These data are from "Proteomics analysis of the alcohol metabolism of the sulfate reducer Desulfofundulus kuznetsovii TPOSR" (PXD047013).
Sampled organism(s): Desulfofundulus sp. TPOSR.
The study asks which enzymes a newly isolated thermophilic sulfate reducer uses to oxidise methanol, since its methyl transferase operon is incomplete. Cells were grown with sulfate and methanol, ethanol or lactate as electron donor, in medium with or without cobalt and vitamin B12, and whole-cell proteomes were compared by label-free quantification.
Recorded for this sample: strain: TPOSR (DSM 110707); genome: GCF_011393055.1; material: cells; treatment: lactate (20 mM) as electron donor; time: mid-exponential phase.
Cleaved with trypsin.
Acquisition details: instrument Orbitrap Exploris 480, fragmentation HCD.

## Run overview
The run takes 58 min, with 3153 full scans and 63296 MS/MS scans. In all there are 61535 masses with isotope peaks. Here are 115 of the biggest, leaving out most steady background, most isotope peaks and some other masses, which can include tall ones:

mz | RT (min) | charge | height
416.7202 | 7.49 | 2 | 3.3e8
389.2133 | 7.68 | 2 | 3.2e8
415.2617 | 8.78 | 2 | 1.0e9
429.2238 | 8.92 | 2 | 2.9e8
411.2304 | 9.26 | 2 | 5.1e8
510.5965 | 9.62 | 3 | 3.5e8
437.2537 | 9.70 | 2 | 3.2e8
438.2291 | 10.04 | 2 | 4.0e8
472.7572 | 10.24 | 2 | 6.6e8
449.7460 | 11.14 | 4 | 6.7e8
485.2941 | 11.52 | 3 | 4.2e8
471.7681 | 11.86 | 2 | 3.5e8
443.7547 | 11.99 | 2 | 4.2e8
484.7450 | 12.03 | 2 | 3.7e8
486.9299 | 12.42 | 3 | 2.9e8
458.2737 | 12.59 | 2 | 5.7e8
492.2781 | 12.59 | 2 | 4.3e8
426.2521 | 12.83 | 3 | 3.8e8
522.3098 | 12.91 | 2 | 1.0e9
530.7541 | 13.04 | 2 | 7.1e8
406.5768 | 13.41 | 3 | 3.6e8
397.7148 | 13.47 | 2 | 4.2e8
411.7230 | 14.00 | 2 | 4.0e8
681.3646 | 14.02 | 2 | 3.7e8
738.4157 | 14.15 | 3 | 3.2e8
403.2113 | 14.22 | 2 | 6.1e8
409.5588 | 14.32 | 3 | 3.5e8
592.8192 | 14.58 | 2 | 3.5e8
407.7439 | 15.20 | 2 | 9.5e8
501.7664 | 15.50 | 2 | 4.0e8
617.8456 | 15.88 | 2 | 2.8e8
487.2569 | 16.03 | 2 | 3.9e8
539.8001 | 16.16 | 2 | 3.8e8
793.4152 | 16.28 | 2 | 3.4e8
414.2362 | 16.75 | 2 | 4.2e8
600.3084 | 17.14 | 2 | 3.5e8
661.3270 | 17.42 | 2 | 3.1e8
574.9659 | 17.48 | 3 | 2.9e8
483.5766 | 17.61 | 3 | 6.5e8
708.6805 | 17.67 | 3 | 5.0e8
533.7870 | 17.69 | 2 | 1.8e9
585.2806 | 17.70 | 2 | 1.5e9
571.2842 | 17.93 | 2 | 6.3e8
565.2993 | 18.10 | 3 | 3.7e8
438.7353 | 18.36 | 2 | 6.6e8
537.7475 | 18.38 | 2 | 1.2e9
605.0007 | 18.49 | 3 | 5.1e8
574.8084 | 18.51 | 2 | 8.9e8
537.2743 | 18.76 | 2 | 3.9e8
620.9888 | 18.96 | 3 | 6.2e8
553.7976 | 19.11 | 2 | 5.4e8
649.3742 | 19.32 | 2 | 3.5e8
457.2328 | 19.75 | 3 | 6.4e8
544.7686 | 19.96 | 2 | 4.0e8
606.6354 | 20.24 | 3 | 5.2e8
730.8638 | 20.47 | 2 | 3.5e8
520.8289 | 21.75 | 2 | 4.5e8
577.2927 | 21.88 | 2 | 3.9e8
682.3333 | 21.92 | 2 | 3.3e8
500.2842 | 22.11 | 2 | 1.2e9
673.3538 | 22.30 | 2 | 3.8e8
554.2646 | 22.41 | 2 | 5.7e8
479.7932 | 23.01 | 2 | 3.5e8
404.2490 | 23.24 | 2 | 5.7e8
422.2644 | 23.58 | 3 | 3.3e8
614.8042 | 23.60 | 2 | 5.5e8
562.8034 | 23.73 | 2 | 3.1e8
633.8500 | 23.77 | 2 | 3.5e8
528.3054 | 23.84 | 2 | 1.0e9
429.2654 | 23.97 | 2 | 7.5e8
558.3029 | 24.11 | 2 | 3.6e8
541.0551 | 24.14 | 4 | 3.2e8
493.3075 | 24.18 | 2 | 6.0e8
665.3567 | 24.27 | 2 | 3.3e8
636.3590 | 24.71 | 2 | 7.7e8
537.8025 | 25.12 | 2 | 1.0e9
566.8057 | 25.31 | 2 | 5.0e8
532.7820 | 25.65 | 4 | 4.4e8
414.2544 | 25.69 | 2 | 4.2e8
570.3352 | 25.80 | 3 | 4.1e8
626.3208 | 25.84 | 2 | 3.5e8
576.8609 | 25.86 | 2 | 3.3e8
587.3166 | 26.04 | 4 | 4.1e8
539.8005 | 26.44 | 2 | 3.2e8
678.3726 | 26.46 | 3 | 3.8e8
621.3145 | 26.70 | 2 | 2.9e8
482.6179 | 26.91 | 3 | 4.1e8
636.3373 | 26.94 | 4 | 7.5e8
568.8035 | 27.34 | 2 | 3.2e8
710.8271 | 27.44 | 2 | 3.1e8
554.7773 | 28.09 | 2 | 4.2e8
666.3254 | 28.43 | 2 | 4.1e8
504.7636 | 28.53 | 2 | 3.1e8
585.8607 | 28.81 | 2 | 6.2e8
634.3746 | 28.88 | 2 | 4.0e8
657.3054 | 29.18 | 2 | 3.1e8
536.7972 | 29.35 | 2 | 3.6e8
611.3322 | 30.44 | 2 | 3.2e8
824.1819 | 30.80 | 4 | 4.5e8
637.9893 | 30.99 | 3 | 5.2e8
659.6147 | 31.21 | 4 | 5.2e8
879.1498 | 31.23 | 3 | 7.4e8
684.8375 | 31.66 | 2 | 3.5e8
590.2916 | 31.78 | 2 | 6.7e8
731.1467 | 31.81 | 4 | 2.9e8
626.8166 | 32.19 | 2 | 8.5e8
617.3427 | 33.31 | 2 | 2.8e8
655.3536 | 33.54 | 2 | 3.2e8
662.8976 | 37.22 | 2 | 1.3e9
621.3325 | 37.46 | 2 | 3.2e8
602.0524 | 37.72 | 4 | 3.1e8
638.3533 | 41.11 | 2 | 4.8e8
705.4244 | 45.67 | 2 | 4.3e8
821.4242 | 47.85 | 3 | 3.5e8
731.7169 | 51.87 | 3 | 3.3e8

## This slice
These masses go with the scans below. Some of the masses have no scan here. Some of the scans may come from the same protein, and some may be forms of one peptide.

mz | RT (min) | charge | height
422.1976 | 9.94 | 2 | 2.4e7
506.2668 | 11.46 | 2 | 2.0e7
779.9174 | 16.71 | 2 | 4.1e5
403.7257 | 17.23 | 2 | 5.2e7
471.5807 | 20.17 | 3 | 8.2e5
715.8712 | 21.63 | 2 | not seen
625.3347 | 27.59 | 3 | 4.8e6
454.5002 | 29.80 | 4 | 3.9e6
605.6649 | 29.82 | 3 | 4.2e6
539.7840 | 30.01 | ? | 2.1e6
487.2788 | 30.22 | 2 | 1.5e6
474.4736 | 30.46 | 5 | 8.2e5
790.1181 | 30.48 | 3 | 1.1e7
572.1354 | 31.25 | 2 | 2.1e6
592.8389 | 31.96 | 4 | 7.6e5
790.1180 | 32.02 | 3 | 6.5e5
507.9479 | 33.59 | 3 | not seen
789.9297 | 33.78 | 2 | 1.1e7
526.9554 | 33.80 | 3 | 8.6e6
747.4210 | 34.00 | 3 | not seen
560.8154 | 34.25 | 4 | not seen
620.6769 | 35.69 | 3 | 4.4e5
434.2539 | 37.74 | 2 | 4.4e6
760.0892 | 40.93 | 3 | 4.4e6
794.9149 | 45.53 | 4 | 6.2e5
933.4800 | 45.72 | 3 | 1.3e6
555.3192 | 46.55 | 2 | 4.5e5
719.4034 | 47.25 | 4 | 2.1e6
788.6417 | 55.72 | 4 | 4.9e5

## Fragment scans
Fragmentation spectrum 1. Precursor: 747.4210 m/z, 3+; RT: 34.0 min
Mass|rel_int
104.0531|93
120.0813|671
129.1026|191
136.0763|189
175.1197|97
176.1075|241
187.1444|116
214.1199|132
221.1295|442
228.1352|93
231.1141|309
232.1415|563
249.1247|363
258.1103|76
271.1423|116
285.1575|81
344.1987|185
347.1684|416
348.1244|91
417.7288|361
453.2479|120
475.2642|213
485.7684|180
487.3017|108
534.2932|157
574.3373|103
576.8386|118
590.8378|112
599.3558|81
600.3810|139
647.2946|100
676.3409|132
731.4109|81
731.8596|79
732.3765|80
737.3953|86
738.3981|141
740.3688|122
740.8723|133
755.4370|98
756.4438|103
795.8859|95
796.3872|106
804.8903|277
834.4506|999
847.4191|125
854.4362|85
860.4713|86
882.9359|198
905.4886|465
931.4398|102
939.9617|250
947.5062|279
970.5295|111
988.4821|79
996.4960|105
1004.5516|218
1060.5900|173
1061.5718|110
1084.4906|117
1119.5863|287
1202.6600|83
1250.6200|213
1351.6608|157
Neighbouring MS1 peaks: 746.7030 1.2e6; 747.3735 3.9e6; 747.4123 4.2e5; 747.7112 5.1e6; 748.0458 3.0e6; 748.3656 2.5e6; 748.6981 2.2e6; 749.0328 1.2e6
Peak labels: 175.1197 [y1+] | 487.3017 [y5+] | 600.3810 [y6+] | 860.4713 [y8+] | 947.5062 [y9+] | 1060.5900 [y10+] | 214.1199 [b2+] | 970.5295 [b9+] | 485.7684 [b9++] | 534.2932 [b10++] | 590.8378 [b11++] | 104.0531 [imm M]
Peptide call: VNIVVHGHNPLLSEMIVAAAR
Certainty: highly likely
Close rivals: none

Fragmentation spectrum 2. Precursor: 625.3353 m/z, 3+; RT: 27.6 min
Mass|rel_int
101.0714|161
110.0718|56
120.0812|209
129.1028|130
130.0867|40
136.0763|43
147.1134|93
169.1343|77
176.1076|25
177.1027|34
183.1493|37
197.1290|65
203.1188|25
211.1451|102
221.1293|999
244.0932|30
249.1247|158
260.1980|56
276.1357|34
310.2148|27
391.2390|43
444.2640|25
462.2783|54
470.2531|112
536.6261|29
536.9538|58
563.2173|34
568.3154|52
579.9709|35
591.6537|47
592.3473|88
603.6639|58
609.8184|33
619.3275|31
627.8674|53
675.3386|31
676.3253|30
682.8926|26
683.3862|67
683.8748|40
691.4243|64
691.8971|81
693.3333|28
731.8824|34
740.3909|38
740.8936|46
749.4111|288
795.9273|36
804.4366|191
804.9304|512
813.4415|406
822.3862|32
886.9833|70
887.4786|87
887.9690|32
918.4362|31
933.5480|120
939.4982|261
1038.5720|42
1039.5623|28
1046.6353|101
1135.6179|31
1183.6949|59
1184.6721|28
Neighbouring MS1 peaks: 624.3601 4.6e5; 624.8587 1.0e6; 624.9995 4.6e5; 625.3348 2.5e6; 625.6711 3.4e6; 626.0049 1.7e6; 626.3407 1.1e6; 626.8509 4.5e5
Peak labels: 147.1134 [y1+] | 260.1980 [y2+] | 391.2390 [y3+] | 462.2783 [y4+] | 691.4243 [y6+] | 933.5480 [y8+] | 1046.6353 [y9+] | 1183.6949 [y10+] | 592.3473 [y10++] | 627.8674 [y11++] | 691.8971 [y12++] | 749.4111 [y13++] | 813.4415 [y14++] | 886.9833 [y15++] | 591.6537 [y15+++] | 249.1247 [b2+] | 129.1028 [y1-H2O+] | 130.0867 [y1-NH3+] | 444.2640 [y4-H2O+] | 682.8926 [y12-H2O++] | 683.3862 [y12-NH3++] | 740.8936 [y13-NH3++] | 804.4366 [y14-H2O++] | 804.9304 [y14-NH3++] | 221.1293 [a2+] | 619.3275 [prec-H2O+++] | 244.0932 [internal QD] | 276.1357 [internal FQ] | 101.0714 [imm Q] | 110.0718 [imm H] | 120.0812 [imm F] | 887.4786 [y15++ 13C]
Peptide call: TFQDQAHLEITKAMLK
Certainty: almost certain
Close rivals: none

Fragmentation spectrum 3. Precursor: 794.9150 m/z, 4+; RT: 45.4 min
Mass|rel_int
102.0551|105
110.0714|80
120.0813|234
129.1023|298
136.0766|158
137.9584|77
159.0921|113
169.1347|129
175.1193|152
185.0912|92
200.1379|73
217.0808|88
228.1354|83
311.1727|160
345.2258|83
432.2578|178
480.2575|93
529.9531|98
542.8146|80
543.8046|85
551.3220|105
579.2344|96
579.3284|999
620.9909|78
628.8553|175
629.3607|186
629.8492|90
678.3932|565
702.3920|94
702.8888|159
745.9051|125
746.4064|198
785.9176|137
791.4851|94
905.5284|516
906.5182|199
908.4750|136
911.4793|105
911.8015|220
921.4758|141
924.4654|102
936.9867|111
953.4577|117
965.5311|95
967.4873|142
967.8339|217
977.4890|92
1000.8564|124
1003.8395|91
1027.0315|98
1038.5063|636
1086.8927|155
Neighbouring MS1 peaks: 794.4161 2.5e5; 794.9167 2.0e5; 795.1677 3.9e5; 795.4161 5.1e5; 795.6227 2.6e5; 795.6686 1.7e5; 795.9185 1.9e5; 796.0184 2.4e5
Peak labels: 175.1193 [y1+] | 345.2258 [y3+] | 432.2578 [y4+] | 579.3284 [y5+] | 678.3932 [y6+] | 791.4851 [y7+] | 905.5284 [y8+] | 551.3220 [y10++] | 480.2575 [b5+] | 908.4750 [b9+] | 1038.5063 [b20++] | 542.8146 [y10-NH3++] | 200.1379 [internal NL-CO] | 228.1354 [internal NL] | 311.1727 [internal PVN] | 110.0714 [imm H] | 120.0813 [imm F]
Peptide call: GIHATISDLVTQAHVGMDNDPVNLVFSAVR
Certainty: highly likely
Close rivals: none

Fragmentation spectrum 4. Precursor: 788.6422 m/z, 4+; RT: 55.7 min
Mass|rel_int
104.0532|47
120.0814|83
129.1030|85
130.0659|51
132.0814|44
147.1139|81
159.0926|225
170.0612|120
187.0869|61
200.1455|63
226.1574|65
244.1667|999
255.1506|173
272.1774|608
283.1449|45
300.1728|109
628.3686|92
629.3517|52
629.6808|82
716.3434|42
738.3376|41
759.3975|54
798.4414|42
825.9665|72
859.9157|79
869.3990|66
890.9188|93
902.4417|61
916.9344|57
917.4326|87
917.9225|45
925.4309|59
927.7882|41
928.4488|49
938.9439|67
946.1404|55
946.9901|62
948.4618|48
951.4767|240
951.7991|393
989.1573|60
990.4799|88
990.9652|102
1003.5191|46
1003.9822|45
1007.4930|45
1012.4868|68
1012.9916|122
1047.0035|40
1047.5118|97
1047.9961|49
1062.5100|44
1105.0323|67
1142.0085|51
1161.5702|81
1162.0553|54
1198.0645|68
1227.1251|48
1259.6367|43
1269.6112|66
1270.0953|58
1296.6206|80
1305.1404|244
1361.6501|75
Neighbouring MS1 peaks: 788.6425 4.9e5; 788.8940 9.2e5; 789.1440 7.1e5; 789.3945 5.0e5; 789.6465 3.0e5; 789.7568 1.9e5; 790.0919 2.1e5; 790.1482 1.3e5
Peak labels: 147.1139 [y1+] | 244.1667 [y2+] | 628.3686 [y6+] | 859.9157 [y16++] | 938.9439 [y18++] | 1012.4868 [y19++] | 300.1728 [b2+] | 902.4417 [b8+] | 129.1030 [y1-H2O+] | 226.1574 [y2-H2O+] | 1003.9822 [y19-NH3++] | 272.1774 [a2+] | 104.0532 [imm M] | 120.0814 [imm F] | 159.0926 [imm W] | 1012.9916 [y19++ 13C]
Peptide call: WIATDLSDIIFGTPQPVVSEANMGVLDPK with a calcium ion in place of two protons (+37.947 Da) (unlocalised)
Certainty: about even
Close rivals: none

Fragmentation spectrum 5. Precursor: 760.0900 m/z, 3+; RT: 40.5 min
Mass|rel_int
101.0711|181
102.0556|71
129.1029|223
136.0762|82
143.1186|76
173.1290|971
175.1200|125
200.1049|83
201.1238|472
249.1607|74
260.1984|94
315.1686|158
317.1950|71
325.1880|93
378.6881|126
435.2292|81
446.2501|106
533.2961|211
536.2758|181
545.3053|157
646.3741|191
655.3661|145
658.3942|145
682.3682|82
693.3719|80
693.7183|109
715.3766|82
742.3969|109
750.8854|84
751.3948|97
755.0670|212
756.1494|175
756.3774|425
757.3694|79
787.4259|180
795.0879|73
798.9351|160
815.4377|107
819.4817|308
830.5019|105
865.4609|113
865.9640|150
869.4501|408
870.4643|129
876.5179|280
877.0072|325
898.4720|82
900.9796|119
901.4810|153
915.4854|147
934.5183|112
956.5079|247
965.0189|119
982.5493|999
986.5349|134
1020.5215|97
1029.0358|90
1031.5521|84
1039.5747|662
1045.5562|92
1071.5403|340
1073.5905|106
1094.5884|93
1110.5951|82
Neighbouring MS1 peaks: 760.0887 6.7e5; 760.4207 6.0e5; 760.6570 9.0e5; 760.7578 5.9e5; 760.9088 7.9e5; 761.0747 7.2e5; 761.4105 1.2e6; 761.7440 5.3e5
Peak labels: 260.1984 [y2+] | 533.2961 [y5+] | 646.3741 [y6+] | 830.5019 [y8+] | 1073.5905 [y10+] | 819.4817 [y15++] | 876.5179 [y16++] | 982.5493 [y18++] | 655.3661 [y18+++] | 1039.5747 [y19++] | 201.1238 [b2+] | 315.1686 [b3+] | 129.1029 [y1-H2O+] | 751.3948 [b14-H2O++] | 173.1290 [a2+] | 102.0556 [imm E]
Peptide call: TVNPDNPVRVLNEAILSGELK
Certainty: highly likely
Close rivals: none
Likely interfering peptide: AREEAQAIIQQATKAGEEKAQEIVEAAR, charge 4, m/z 760.40; its peaks: 175.1200 [y1+] | 317.1950 [y3+] | 545.3053 [y5+] | 658.3942 [y6+] | 869.4501 [b8+] | 986.5349 [y9+] | 1110.5951 [b10+]

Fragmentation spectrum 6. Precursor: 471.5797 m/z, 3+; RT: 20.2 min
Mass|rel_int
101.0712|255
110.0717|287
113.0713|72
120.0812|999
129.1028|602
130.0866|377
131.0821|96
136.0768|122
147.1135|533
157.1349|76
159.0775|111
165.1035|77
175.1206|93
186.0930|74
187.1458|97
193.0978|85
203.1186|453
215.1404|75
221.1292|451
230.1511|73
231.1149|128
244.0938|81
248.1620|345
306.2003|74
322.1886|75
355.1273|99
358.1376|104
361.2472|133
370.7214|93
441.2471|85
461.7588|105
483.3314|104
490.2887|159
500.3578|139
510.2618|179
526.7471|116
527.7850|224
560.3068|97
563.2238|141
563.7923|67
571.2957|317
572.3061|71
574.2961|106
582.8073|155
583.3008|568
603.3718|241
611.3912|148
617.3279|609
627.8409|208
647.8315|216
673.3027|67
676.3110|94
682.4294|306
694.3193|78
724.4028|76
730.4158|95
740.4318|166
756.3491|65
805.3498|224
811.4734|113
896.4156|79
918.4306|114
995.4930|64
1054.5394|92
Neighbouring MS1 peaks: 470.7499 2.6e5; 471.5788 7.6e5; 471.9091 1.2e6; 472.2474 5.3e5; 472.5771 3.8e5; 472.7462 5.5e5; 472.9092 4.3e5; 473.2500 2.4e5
Peak labels: 147.1135 [y1+] | 248.1620 [y2+] | 361.2472 [y3+] | 490.2887 [y4+] | 603.3718 [y5+] | 740.4318 [y6+] | 370.7214 [y6++] | 811.4734 [y7+] | 527.7850 [y9++] | 231.1149 [b2+] | 673.3027 [b6+] | 526.7471 [b9++] | 129.1028 [y1-H2O+] | 130.0866 [y1-NH3+] | 230.1511 [y2-H2O+] | 461.7588 [y8-NH3++] | 582.8073 [y10-H2O++] | 583.3008 [y10-NH3++] | 203.1186 [a2+] | 187.1458 [internal IT-CO] | 215.1404 [internal IT] | 244.0938 [internal QD] | 322.1886 [internal AHL] | 101.0712 [imm Q] | 110.0717 [imm H] | 120.0812 [imm F]
Peptide call: T[Dehydrated]FQDQAHLEITK
Certainty: more likely than not
Close rivals: TFQD[Dehydrated]QAHLEITK, less likely
Same sequence; the site is what is uncertain.

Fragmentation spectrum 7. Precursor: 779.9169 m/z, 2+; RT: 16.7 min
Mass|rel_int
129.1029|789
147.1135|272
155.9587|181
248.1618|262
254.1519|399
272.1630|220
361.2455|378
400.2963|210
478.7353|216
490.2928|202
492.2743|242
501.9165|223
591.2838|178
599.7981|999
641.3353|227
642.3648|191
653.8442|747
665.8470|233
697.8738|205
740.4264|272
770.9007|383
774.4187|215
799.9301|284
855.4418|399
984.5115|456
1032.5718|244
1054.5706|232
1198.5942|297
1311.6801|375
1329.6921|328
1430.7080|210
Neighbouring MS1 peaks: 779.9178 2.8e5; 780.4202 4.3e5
Peak labels: 147.1135 [y1+] | 248.1618 [y2+] | 361.2455 [y3+] | 490.2928 [y4+] | 740.4264 [y6+] | 1054.5706 [y9+] | 1329.6921 [y11+] | 478.7353 [b8++] | 1198.5942 [b10+] | 599.7981 [b10++] | 1311.6801 [b11+] | 129.1029 [y1-H2O+] | 591.2838 [b10-NH3++] | 770.9007 [prec-H2O++]
Peptide call: KTFQDQAHLEITK
Certainty: almost certain
Close rivals: none

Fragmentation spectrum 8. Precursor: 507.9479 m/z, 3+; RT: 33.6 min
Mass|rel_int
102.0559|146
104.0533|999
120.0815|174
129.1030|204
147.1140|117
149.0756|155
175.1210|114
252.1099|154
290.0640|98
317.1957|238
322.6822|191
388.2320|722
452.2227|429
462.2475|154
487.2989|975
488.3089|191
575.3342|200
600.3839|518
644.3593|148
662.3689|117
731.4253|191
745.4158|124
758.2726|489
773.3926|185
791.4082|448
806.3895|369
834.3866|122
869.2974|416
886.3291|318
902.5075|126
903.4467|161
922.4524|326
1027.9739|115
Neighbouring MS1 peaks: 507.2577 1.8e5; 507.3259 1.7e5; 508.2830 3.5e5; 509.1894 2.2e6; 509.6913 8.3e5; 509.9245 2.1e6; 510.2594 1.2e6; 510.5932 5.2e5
Compared with scan 1, the neutral mass is about 718.42 Da lighter. Shared peaks include scan 1's y1+, y5+ and y6+. Moved by the same mass: scan 1's b9+ to 252.1099 (b2+ here).
Peak labels: 175.1210 [y1+] | 317.1957 [y3+] | 388.2320 [y4+] | 487.2989 [y5+] | 600.3839 [y6+] | 731.4253 [y7+] | 252.1099 [b2+] | 462.2475 [b4+] | 575.3342 [b5+] | 662.3689 [b6+] | 791.4082 [b7+] | 922.4524 [b8+] | 644.3593 [b6-H2O+] | 322.6822 [b6-H2O++] | 773.3926 [b7-H2O+] | 102.0559 [imm E] | 104.0533 [imm M]
Peptide call: HNPLLSEMIVAAAR
Certainty: almost certain
Close rivals: none

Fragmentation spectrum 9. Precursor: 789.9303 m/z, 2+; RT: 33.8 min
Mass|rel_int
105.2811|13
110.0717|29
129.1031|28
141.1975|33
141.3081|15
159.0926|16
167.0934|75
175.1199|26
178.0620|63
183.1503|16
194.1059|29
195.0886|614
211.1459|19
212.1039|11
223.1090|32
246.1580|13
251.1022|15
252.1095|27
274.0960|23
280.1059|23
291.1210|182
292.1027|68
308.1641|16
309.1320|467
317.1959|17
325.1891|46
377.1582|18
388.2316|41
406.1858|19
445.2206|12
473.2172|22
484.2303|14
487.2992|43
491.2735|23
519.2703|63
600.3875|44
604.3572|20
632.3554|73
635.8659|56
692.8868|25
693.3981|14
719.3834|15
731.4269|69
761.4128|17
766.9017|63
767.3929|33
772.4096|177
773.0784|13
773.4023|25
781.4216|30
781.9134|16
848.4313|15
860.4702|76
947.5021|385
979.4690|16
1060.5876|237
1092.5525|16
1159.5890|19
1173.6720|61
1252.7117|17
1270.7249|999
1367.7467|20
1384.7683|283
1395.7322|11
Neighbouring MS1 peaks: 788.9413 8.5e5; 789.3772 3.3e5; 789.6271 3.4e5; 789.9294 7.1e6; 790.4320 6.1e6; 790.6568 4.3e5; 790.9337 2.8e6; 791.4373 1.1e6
Against scan 8, the neutral mass is about 57.02 Da heavier. Shared peaks include scan 8's y1+, y3+, y4+, y5+, y6+ and y7+. Moved by the same mass: scan 8's b2+ to 309.1320 (b3+ here), b4+ to 519.2703 (b5+ here), b5+ to 632.3554 (b6+ here), b6+ to 719.3834 (b7+ here), b7+ to 848.4313 (b8+ here).
Peak labels: 175.1199 [y1+] | 246.1580 [y2+] | 317.1959 [y3+] | 388.2316 [y4+] | 487.2992 [y5+] | 600.3875 [y6+] | 731.4269 [y7+] | 860.4702 [y8+] | 947.5021 [y9+] | 1060.5876 [y10+] | 1173.6720 [y11+] | 1270.7249 [y12+] | 635.8659 [y12++] | 1384.7683 [y13+] | 692.8868 [y13++] | 761.4128 [y14++] | 195.0886 [b2+] | 309.1320 [b3+] | 406.1858 [b4+] | 519.2703 [b5+] | 632.3554 [b6+] | 719.3834 [b7+] | 848.4313 [b8+] | 979.4690 [b9+] | 1092.5525 [b10+] | 1252.7117 [y12-H2O+] | 1367.7467 [y13-NH3+] | 291.1210 [b3-H2O+] | 292.1027 [b3-NH3+] | 167.0934 [a2+] | 491.2735 [a5+] | 604.3572 [a6+] | 781.4216 [prec-NH3++] | 183.1503 [internal PL-CO] | 211.1459 [internal PL] | 212.1039 [internal NP] | 252.1095 [internal HN] | 325.1891 [internal NPL] | 110.0717 [imm H]
Peptide call: GHNPLLSEMIVAAAR
Certainty: almost certain
Close rivals: none

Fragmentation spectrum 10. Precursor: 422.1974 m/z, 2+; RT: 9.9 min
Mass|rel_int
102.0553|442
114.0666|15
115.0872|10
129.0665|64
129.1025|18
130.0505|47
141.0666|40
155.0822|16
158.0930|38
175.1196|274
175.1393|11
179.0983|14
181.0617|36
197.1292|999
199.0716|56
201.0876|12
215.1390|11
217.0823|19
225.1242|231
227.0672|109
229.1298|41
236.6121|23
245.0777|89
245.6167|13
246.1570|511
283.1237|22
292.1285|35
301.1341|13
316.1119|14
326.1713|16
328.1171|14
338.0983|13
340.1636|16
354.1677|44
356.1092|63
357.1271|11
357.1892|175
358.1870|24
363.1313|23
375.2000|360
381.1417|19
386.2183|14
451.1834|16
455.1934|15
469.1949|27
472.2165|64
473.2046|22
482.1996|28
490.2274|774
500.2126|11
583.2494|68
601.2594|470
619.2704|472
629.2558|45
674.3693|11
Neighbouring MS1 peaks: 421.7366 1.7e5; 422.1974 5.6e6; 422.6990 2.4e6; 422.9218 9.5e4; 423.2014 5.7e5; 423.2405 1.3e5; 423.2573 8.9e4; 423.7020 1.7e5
Peak labels: 175.1196 [y1+] | 246.1570 [y2+] | 375.2000 [y3+] | 490.2274 [y4+] | 245.6167 [y4++] | 601.2594 [y5+] | 301.1341 [y5++] | 354.1677 [b3+] | 469.1949 [b4+] | 158.0930 [y1-NH3+] | 229.1298 [y2-NH3+] | 357.1892 [y3-H2O+] | 472.2165 [y4-H2O+] | 473.2046 [y4-NH3+] | 236.6121 [y4-H2O++] | 583.2494 [y5-H2O+] | 292.1285 [y5-H2O++] | 225.1242 [b2-H2O+] | 451.1834 [b4-H2O+] | 102.0553 [a1+] | 215.1390 [a2+] | 326.1713 [a3+] | 199.0716 [internal E[Dehydrated]D-CO] | 201.0876 [internal EA] | 217.0823 [internal DE-CO] | 227.0672 [internal E[Dehydrated]D] | 245.0777 [internal DE] | 338.0983 [internal E[Dehydrated]DE-H2O] | 356.1092 [internal E[Dehydrated]DE]
Peptide call: ELE[Dehydrated]DEAR
Certainty: more likely than not
Close rivals: none

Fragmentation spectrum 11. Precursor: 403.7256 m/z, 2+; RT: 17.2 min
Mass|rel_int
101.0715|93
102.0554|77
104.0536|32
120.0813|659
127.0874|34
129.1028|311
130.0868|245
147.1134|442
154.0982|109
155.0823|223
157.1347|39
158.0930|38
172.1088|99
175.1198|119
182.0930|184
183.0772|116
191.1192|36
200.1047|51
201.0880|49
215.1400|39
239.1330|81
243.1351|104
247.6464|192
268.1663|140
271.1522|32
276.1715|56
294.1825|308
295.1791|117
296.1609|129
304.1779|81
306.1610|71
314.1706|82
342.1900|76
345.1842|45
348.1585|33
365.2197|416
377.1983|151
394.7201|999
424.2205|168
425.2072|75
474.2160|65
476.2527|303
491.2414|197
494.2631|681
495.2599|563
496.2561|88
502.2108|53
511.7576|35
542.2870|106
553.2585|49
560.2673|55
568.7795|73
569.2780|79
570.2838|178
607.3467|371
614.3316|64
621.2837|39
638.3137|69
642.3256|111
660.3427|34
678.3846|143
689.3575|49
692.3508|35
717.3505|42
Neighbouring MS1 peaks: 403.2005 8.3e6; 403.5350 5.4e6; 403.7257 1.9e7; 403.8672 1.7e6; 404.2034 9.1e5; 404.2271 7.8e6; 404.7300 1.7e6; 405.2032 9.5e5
Peak labels: 147.1134 [y1+] | 294.1825 [y2+] | 365.2197 [y3+] | 494.2631 [y4+] | 607.3467 [y5+] | 304.1779 [y5++] | 678.3846 [y6+] | 200.1047 [b2+] | 660.3427 [b6+] | 129.1028 [y1-H2O+] | 130.0868 [y1-NH3+] | 276.1715 [y2-H2O+] | 476.2527 [y4-H2O+] | 182.0930 [b2-H2O+] | 183.0772 [b2-NH3+] | 295.1791 [b3-H2O+] | 296.1609 [b3-NH3+] | 424.2205 [b4-H2O+] | 425.2072 [b4-NH3+] | 495.2599 [b5-H2O+] | 642.3256 [b6-H2O+] | 101.0715 [a1+] | 172.1088 [a2+] | 394.7201 [prec-H2O++] | 201.0880 [internal EA] | 215.1400 [internal IE-CO] | 243.1351 [internal IE] | 314.1706 [internal AIE] | 348.1585 [internal EAF] | 102.0554 [imm E] | 120.0813 [imm F]
Peptide call: QAIEAFK
Certainty: almost certain
Close rivals: none

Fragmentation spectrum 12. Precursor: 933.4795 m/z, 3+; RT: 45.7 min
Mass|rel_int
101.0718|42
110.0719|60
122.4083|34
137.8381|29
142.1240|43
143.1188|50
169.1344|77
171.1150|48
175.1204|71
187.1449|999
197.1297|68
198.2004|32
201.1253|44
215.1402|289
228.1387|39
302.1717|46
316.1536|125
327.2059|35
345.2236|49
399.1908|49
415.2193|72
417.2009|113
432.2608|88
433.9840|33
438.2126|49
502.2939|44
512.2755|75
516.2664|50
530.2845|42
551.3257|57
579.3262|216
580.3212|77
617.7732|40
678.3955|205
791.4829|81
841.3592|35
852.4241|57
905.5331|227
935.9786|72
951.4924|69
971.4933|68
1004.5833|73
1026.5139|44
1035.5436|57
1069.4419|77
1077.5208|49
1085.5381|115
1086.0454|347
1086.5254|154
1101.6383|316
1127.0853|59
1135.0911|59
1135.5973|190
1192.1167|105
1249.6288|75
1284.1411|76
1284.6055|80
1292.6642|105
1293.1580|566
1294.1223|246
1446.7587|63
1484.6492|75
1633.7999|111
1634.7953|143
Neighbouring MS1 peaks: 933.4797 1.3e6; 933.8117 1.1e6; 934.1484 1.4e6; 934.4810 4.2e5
Relative to scan 3, the neutral mass is about 378.21 Da lighter. The peaks in common include scan 3's y1+, y3+, y4+, y5+, y6+, y7+, y8+ and y10++.
Peak labels: 175.1204 [y1+] | 345.2236 [y3+] | 432.2608 [y4+] | 579.3262 [y5+] | 678.3955 [y6+] | 791.4829 [y7+] | 905.5331 [y8+] | 1004.5833 [y9+] | 1101.6383 [y10+] | 551.3257 [y10++] | 1633.7999 [y15+] | 1085.5381 [y20++] | 1135.0911 [y21++] | 1292.6642 [y24++] | 215.1402 [b2+] | 302.1717 [b3+] | 417.2009 [b4+] | 530.2845 [b5+] | 1026.5139 [y19-NH3++] | 1284.1411 [y24-NH3++] | 197.1297 [b2-H2O+] | 399.1908 [b4-H2O+] | 512.2755 [b5-H2O+] | 187.1449 [a2+] | 143.1188 [internal AV-CO] | 171.1150 [internal AV] | 201.1253 [internal IS] | 316.1536 [internal ISD] | 327.2059 [internal VNL] | 415.2193 [internal SDLV] | 438.2126 [internal TQAH] | 101.0718 [imm Q] | 110.0719 [imm H] | 1634.7953 [y15+ 13C]
Peptide call: TISDLVTQAHVGMDNDPVNLVFSAVR
Certainty: almost certain
Close rivals: none

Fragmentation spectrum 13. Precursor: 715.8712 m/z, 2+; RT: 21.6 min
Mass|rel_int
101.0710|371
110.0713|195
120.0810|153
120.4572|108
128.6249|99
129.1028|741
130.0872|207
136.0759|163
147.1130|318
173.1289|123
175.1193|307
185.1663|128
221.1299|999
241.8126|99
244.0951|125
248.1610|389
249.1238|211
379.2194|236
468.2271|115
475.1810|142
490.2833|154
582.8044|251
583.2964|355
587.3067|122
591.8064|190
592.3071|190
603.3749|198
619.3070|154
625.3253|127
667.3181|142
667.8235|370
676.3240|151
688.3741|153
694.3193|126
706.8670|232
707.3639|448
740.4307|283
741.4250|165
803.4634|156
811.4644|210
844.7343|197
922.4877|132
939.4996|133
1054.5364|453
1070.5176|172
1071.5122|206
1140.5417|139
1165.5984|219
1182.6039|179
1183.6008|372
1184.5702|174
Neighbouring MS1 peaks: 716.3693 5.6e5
Compared with scan 7, this peptide measures about 128.09 Da lighter. The peaks in common include scan 7's y1+, y2+, y4+ and y6+.
Peak labels: 147.1130 [y1+] | 248.1610 [y2+] | 490.2833 [y4+] | 603.3749 [y5+] | 740.4307 [y6+] | 811.4644 [y7+] | 1054.5364 [y9+] | 1182.6039 [y10+] | 591.8064 [y10++] | 249.1238 [b2+] | 129.1028 [y1-H2O+] | 130.0872 [y1-NH3+] | 922.4877 [y8-NH3+] | 1165.5984 [y10-NH3+] | 582.8044 [y10-H2O++] | 475.1810 [b4-NH3+] | 583.2964 [b10-H2O++] | 221.1299 [a2+] | 706.8670 [prec-H2O++] | 707.3639 [prec-NH3++] | 101.0710 [imm Q] | 110.0713 [imm H] | 120.0810 [imm F] | 592.3071 [y10++ 13C]
Peptide call: TFQDQAHLEITK
Certainty: almost certain
Close rivals: none

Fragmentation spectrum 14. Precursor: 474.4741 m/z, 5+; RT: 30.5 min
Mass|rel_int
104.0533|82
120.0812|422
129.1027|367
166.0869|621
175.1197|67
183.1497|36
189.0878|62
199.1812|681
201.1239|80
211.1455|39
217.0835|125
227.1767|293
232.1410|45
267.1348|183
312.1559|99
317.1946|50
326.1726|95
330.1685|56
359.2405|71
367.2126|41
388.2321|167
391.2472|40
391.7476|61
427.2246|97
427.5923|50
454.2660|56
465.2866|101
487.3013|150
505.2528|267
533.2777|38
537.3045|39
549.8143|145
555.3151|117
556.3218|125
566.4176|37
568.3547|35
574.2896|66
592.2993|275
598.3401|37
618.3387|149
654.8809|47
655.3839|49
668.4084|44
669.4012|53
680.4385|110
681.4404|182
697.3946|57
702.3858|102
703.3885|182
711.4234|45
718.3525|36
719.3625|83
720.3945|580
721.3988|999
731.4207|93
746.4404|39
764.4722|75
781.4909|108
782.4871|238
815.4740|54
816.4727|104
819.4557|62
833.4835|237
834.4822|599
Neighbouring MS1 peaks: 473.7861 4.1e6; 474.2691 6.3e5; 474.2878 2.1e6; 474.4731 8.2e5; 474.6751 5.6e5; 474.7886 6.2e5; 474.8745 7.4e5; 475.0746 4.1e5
Against scan 1, this peptide measures about 128.09 Da heavier. Shared peaks include that scan's y1+ and y5+. Moved by the same mass, divided by the ion's charge: that scan's b9++ to 549.8143 (b10++ here), b10++ to 598.3401 (b11++ here), b11++ to 654.8809 (b12++ here).
Peak labels: 175.1197 [y1+] | 317.1946 [y3+] | 388.2321 [y4+] | 487.3013 [y5+] | 731.4207 [y7+] | 549.8143 [b10++] | 598.3401 [b11++] | 654.8809 [b12++] | 711.4234 [b13++] | 819.4557 [b15++] | 211.1455 [b2-NH3+] | 104.0533 [imm M] | 655.3839 [b12++ 13C]
Peptide call: KVNIVVHGHNPLLSEMIVAAAR
Certainty: highly likely
Close rivals: none

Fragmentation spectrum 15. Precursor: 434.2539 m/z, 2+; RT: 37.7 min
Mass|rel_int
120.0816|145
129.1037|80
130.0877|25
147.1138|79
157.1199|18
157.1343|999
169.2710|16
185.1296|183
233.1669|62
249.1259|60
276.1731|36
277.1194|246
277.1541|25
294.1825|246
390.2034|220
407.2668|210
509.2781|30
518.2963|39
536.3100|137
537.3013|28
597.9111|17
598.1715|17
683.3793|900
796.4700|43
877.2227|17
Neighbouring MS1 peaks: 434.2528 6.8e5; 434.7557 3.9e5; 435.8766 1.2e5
Peak labels: 147.1138 [y1+] | 294.1825 [y2+] | 407.2668 [y3+] | 536.3100 [y4+] | 683.3793 [y5+] | 796.4700 [y6+] | 185.1296 [b2+] | 129.1037 [y1-H2O+] | 130.0877 [y1-NH3+] | 276.1731 [y2-H2O+] | 277.1541 [y2-NH3+] | 518.2963 [y4-H2O+] | 157.1343 [a2+] | 249.1259 [internal FE-CO] | 277.1194 [internal FE] | 390.2034 [internal IFE] | 120.0816 [imm F]
Peptide call: AIFELFK
Certainty: almost certain
Close rivals: none

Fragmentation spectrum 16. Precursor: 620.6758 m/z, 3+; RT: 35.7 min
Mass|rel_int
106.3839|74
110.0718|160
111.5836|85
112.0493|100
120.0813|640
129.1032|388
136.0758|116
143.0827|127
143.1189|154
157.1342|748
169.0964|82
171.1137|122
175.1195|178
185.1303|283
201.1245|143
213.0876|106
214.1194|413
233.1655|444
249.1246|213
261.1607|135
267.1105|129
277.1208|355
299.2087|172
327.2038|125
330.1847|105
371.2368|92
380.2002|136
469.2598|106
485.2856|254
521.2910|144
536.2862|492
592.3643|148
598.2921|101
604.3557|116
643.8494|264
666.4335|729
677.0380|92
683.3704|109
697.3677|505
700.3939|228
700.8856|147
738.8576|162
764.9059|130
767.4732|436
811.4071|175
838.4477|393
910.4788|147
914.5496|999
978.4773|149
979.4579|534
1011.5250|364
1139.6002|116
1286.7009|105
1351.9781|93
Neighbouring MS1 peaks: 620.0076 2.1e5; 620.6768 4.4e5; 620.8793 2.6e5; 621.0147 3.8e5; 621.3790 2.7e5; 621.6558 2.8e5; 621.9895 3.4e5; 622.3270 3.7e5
Peak labels: 175.1195 [y1+] | 371.2368 [y3+] | 485.2856 [y4+] | 697.3677 [y6+] | 811.4071 [y7+] | 910.4788 [y8+] | 1011.5250 [y9+] | 1286.7009 [y11+] | 643.8494 [y11++] | 700.3939 [y12++] | 764.9059 [y13++] | 838.4477 [y14++] | 185.1303 [b2+] | 157.1342 [a2+] | 120.0813 [imm F]
Peptide call: AIFELFKTVNPDNPVR
Certainty: almost certain
Close rivals: none

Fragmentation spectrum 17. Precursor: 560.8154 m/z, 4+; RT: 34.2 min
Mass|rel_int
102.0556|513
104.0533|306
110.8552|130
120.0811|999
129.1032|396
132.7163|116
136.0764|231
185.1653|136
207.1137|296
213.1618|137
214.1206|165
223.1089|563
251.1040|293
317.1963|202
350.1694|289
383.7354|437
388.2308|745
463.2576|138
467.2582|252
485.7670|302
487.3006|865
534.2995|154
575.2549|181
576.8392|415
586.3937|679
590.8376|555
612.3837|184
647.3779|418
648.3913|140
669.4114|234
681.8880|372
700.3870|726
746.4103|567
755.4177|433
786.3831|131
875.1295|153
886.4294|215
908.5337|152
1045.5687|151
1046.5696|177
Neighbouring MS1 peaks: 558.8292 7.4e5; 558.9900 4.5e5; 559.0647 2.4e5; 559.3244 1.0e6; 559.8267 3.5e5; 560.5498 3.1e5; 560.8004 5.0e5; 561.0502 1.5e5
Same neutral mass as scan 1, in a different charge state and at about the same time. Shared peaks include that scan's b2+, b9++, b10++, b11++ and y5+.
Peak labels: 317.1963 [y3+] | 388.2308 [y4+] | 487.3006 [y5+] | 214.1206 [b2+] | 485.7670 [b9++] | 534.2995 [b10++] | 590.8376 [b11++] | 647.3779 [b12++] | 755.4177 [b14++] | 681.8880 [b13-H2O++] | 746.4103 [b14-H2O++] | 102.0556 [imm E] | 104.0533 [imm M]
Peptide call: VNIVVHGHNPLLSEMIVAAAR
Certainty: highly likely
Close rivals: none

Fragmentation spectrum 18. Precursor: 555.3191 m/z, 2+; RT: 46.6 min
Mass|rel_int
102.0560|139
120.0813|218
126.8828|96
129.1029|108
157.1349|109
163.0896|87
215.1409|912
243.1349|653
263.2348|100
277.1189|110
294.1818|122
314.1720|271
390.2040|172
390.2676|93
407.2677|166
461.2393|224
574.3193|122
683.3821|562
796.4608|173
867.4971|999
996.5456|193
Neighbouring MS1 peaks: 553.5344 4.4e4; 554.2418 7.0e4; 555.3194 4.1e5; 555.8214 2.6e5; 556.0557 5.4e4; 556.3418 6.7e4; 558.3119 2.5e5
Against scan 15, this peptide measures about 242.13 Da heavier. The peaks in common include that scan's y2+, y3+, y5+ and y6+.
Peak labels: 294.1818 [y2+] | 407.2677 [y3+] | 683.3821 [y5+] | 796.4608 [y6+] | 867.4971 [y7+] | 996.5456 [y8+] | 243.1349 [b2+] | 314.1720 [b3+] | 574.3193 [b5+] | 129.1029 [y1-H2O+] | 215.1409 [a2+] | 277.1189 [internal FE] | 390.2040 [internal IFE] | 461.2393 [internal EAIF] | 102.0560 [imm E] | 120.0813 [imm F]
Peptide call: LEAIFELFK
Certainty: almost certain
Close rivals: none

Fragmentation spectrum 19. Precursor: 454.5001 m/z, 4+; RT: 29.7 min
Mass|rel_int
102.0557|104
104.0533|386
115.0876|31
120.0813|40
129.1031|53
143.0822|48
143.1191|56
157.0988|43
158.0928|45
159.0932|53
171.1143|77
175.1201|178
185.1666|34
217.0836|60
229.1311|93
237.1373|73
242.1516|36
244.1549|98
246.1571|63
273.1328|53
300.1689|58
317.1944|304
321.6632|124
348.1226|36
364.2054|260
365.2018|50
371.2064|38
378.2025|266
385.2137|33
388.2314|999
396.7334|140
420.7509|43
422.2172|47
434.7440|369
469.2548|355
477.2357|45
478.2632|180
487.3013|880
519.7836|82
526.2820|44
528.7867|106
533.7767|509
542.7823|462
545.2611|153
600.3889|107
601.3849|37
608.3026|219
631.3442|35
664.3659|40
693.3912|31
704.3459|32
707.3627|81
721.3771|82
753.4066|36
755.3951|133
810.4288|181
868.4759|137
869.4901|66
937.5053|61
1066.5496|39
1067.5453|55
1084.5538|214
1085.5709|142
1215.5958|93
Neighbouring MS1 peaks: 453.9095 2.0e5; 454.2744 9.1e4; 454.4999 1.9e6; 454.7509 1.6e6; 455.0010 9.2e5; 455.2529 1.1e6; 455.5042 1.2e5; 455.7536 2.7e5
Compared with scan 9, this peptide measures about 236.13 Da heavier. Shared peaks include scan 9's y1+, y2+, y3+, y4+, y5+ and y6+. Shifted by that mass: that scan's b3+ to 545.2611 (b5+ here), b5+ to 755.3951 (b7+ here), b6+ to 868.4759 (b8+ here), b8+ to 1084.5538 (b10+ here), b9+ to 1215.5958 (b11+ here).
Peak labels: 175.1201 [y1+] | 246.1571 [y2+] | 317.1944 [y3+] | 388.2314 [y4+] | 487.3013 [y5+] | 244.1549 [y5++] | 600.3889 [y6+] | 237.1373 [b2+] | 545.2611 [b5+] | 273.1328 [b5++] | 321.6632 [b6++] | 755.3951 [b7+] | 378.2025 [b7++] | 868.4759 [b8+] | 434.7440 [b8++] | 478.2632 [b9++] | 1084.5538 [b10+] | 542.7823 [b10++] | 1215.5958 [b11+] | 608.3026 [b11++] | 158.0928 [y1-NH3+] | 229.1311 [y2-NH3+] | 300.1689 [y3-NH3+] | 371.2064 [y4-NH3+] | 937.5053 [b9-H2O+] | 469.2548 [b9-H2O++] | 1066.5496 [b10-H2O+] | 1067.5453 [b10-NH3+] | 533.7767 [b10-H2O++] | 115.0876 [internal AA-CO] | 143.0822 [internal AA] | 143.1191 [internal VA-CO] | 171.1143 [internal VA] | 217.0836 [internal SE] | 242.1516 [internal VAA] | 348.1226 [internal SEM] | 102.0557 [imm E] | 104.0533 [imm M]
Peptide call: VHGHNPLLSEMIVAAAR
Certainty: almost certain
Close rivals: none

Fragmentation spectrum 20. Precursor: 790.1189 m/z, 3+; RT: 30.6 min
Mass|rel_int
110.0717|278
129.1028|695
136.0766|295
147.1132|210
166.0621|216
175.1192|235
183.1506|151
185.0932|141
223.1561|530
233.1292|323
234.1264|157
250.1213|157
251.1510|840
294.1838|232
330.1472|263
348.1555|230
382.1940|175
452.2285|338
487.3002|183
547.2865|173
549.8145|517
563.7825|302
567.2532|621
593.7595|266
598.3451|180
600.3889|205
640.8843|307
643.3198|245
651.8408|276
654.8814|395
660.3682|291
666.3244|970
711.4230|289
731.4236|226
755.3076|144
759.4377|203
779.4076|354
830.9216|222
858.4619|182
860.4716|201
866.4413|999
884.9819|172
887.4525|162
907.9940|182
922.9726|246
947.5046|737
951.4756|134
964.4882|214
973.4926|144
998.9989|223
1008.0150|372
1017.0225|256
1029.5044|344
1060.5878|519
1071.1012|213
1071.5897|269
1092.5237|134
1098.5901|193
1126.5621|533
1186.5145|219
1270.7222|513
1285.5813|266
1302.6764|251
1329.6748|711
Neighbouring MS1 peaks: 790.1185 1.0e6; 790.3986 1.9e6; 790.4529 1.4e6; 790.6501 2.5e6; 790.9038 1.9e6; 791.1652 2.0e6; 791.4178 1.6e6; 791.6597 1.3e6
Same neutral mass as scan 14, at another charge and at about the same time. The peaks in common include that scan's b10++, b11++, b12++, b13++, y1+, y5+ and y7+.
Peak labels: 175.1192 [y1+] | 487.3002 [y5+] | 600.3889 [y6+] | 731.4236 [y7+] | 860.4716 [y8+] | 947.5046 [y9+] | 1060.5878 [y10+] | 1270.7222 [y12+] | 858.4619 [y16++] | 907.9940 [y17++] | 1071.1012 [y20++] | 549.8145 [b10++] | 598.3451 [b11++] | 654.8814 [b12++] | 711.4230 [b13++] | 884.9819 [b16++] | 110.0717 [imm H]
Peptide call: KVNIVVHGHNPLLSEMIVAAAR
Certainty: almost certain
Close rivals: none
Likely interfering peptide: IHMEEDAGKLIHQGTIATSPYSLVDYNR, charge 4, m/z 790.40; its peaks: 251.1510 [b2+] | 382.1940 [b3+] | 452.2285 [y3+] | 567.2532 [y4+] | 666.3244 [y5+] | 755.3076 [b6+] | 779.4076 [y6+] | 866.4413 [y7+] | 1029.5044 [y8+] | 1126.5621 [y9+]

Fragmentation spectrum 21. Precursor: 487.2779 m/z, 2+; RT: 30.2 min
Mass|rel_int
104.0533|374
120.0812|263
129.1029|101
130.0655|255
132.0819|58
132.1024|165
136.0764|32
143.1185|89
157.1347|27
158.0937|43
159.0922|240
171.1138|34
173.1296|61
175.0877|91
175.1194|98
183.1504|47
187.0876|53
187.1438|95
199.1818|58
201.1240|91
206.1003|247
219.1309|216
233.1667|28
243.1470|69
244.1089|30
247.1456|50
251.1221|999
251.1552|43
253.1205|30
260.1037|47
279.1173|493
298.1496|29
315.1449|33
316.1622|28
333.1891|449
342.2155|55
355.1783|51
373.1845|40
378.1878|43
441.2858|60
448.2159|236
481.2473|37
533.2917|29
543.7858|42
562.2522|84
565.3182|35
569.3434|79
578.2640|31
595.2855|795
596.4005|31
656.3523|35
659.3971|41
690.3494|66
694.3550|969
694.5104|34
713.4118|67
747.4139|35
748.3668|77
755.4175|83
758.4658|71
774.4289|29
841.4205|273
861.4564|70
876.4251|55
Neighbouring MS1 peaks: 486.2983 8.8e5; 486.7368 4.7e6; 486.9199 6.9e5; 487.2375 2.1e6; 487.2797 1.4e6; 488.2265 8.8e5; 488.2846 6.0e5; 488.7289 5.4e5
Peak labels: 132.1024 [y1+] | 219.1309 [y2+] | 243.1470 [b2+] | 342.2155 [b3+] | 441.2858 [b4+] | 569.3434 [b6+] | 755.4175 [b7+] | 201.1240 [y2-H2O+] | 713.4118 [y7-H2O+] | 159.0922 [imm W]
Peptide call: NKVVAGWSL
Certainty: more likely than not
Close rivals: none

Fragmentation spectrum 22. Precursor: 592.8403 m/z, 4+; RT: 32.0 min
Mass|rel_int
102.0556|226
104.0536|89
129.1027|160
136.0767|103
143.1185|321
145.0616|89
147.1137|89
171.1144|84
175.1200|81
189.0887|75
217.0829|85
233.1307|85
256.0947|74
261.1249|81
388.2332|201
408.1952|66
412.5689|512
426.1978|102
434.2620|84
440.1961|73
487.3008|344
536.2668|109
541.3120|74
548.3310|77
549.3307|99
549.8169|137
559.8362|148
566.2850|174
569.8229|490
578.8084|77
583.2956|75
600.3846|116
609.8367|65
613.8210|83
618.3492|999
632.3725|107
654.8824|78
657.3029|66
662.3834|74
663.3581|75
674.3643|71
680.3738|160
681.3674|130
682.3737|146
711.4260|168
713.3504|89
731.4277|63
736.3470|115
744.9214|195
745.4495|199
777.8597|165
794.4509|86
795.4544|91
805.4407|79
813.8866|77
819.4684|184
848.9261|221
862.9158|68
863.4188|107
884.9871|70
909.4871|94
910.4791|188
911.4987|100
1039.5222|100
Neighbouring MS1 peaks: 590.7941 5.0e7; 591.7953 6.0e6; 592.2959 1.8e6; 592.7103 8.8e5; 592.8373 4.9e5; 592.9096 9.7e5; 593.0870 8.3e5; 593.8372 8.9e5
The same neutral mass as scan 14, in a different charge state, but 2 min later. Shared peaks include that scan's b10++, b12++, b13++, b15++, y1+, y4+, y5+ and y7+.
Peak labels: 175.1200 [y1+] | 388.2332 [y4+] | 487.3008 [y5+] | 600.3846 [y6+] | 731.4277 [y7+] | 549.8169 [b10++] | 654.8824 [b12++] | 711.4260 [b13++] | 819.4684 [b15++] | 884.9871 [b16++] | 102.0556 [imm E] | 104.0536 [imm M]
Peptide call: KVNIVVHGHNPLLSEMIVAAAR
Certainty: highly likely
Close rivals: none

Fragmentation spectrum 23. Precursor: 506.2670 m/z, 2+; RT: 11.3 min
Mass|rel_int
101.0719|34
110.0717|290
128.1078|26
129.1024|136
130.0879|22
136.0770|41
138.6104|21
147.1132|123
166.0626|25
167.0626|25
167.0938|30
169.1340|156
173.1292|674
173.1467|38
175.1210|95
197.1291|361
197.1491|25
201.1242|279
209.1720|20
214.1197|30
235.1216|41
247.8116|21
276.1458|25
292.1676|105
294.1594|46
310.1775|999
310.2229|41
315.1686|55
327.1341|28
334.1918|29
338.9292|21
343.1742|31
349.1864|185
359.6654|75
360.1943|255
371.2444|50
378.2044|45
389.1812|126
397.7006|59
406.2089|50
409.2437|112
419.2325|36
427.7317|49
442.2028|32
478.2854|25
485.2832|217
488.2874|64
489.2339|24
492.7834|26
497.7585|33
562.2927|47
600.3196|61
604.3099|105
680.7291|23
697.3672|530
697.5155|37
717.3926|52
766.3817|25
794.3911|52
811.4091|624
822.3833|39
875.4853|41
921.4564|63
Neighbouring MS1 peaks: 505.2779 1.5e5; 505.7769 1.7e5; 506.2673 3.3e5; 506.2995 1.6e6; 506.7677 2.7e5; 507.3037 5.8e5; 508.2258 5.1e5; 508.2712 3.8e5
Relative to scan 16, this peptide measures about 848.49 Da lighter. Recurring here: that scan's y1+, y3+, y4+, y6+ and y7+.
Peak labels: 175.1210 [y1+] | 371.2444 [y3+] | 485.2832 [y4+] | 600.3196 [y5+] | 697.3672 [y6+] | 349.1864 [y6++] | 811.4091 [y7+] | 406.2089 [y7++] | 201.1242 [b2+] | 315.1686 [b3+] | 794.3911 [y7-NH3+] | 397.7006 [y7-NH3++] | 173.1292 [a2+] | 497.7585 [prec-NH3++] | 169.1340 [internal PV-CO] | 197.1291 [internal PV] | 214.1197 [internal VN] | 327.1341 [internal NPD]
Peptide call: TVNPDNPVR
Certainty: almost certain
Close rivals: none

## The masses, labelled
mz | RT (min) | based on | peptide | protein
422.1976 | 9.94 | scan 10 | ELE[Dehydrated]DEAR (uncertain) | Carbon monoxide dehydrogenase (A0A1M6DNC7), if the peptide is right
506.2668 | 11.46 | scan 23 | TVNPDNPVR | Carbon monoxide dehydrogenase (A0A1M6DNC7)
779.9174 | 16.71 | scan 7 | KTFQDQAHLEITK | Carbon monoxide dehydrogenase (A0A1M6DNC7)
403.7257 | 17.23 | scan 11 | QAIEAFK | Carbon monoxide dehydrogenase (A0A1M6DNC7)
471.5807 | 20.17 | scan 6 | T[Dehydrated]FQDQAHLEITK (site uncertain) | Carbon monoxide dehydrogenase (A0A1M6DNC7)
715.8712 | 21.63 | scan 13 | TFQDQAHLEITK | Carbon monoxide dehydrogenase (A0A1M6DNC7)
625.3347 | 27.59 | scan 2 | TFQDQAHLEITKAMLK | Carbon monoxide dehydrogenase (A0A1M6DNC7)
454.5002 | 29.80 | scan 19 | VHGHNPLLSEMIVAAAR | Carbon monoxide dehydrogenase (A0A1M6DNC7)
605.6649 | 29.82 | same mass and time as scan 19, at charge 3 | VHGHNPLLSEMIVAAAR | Carbon monoxide dehydrogenase (A0A1M6DNC7)
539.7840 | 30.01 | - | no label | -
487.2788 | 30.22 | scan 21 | NKVVAGWSL (uncertain) | Carbon monoxide dehydrogenase (A0A1M6DNC7), if the peptide is right
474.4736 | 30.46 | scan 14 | KVNIVVHGHNPLLSEMIVAAAR | Carbon monoxide dehydrogenase (A0A1M6DNC7)
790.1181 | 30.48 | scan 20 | KVNIVVHGHNPLLSEMIVAAAR | Carbon monoxide dehydrogenase (A0A1M6DNC7)
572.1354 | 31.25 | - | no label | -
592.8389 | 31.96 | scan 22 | KVNIVVHGHNPLLSEMIVAAAR | Carbon monoxide dehydrogenase (A0A1M6DNC7)
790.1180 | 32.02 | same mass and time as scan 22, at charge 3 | KVNIVVHGHNPLLSEMIVAAAR | Carbon monoxide dehydrogenase (A0A1M6DNC7)
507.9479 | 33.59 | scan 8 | HNPLLSEMIVAAAR | Carbon monoxide dehydrogenase (A0A1M6DNC7)
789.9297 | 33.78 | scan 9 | GHNPLLSEMIVAAAR | Carbon monoxide dehydrogenase (A0A1M6DNC7)
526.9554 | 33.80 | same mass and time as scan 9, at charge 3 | GHNPLLSEMIVAAAR | Carbon monoxide dehydrogenase (A0A1M6DNC7)
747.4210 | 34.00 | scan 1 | VNIVVHGHNPLLSEMIVAAAR | Carbon monoxide dehydrogenase (A0A1M6DNC7)
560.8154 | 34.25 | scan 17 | VNIVVHGHNPLLSEMIVAAAR | Carbon monoxide dehydrogenase (A0A1M6DNC7)
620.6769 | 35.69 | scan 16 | AIFELFKTVNPDNPVR | Carbon monoxide dehydrogenase (A0A1M6DNC7)
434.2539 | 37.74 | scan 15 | AIFELFK | Carbon monoxide dehydrogenase (A0A1M6DNC7)
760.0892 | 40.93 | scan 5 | TVNPDNPVRVLNEAILSGELK | Carbon monoxide dehydrogenase (A0A1M6DNC7)
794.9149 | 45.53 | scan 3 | GIHATISDLVTQAHVGMDNDPVNLVFSAVR | Carbon monoxide dehydrogenase (A0A1M6DNC7)
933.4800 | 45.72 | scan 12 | TISDLVTQAHVGMDNDPVNLVFSAVR | Carbon monoxide dehydrogenase (A0A1M6DNC7)
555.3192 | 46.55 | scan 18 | LEAIFELFK | Carbon monoxide dehydrogenase (A0A1M6DNC7)
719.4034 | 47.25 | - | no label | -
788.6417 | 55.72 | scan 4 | WIATDLSDIIFGTPQPVVSEANMGVLDPK with a calcium ion in place of two protons (+37.947 Da) (unlocalised) (only a guess) | Carbon monoxide dehydrogenase (A0A1M6DNC7), if the peptide is right

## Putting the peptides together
- Scans 1, 2, 3, 5, 6, 7, 8, 9, 11, 12, 13, 14, 15, 16, 17, 18, 19, 20, 22 and 23: 16 peptides of Carbon monoxide dehydrogenase (SAMN02745219_00981, A0A1M6DNC7, Desulfofundulus thermosubterraneus). These scans cover residues 208-237, 276-297, 404-410, 432-461 and 473-489 of its 673 residues. Scans 4, 10 and 21 may belong here too.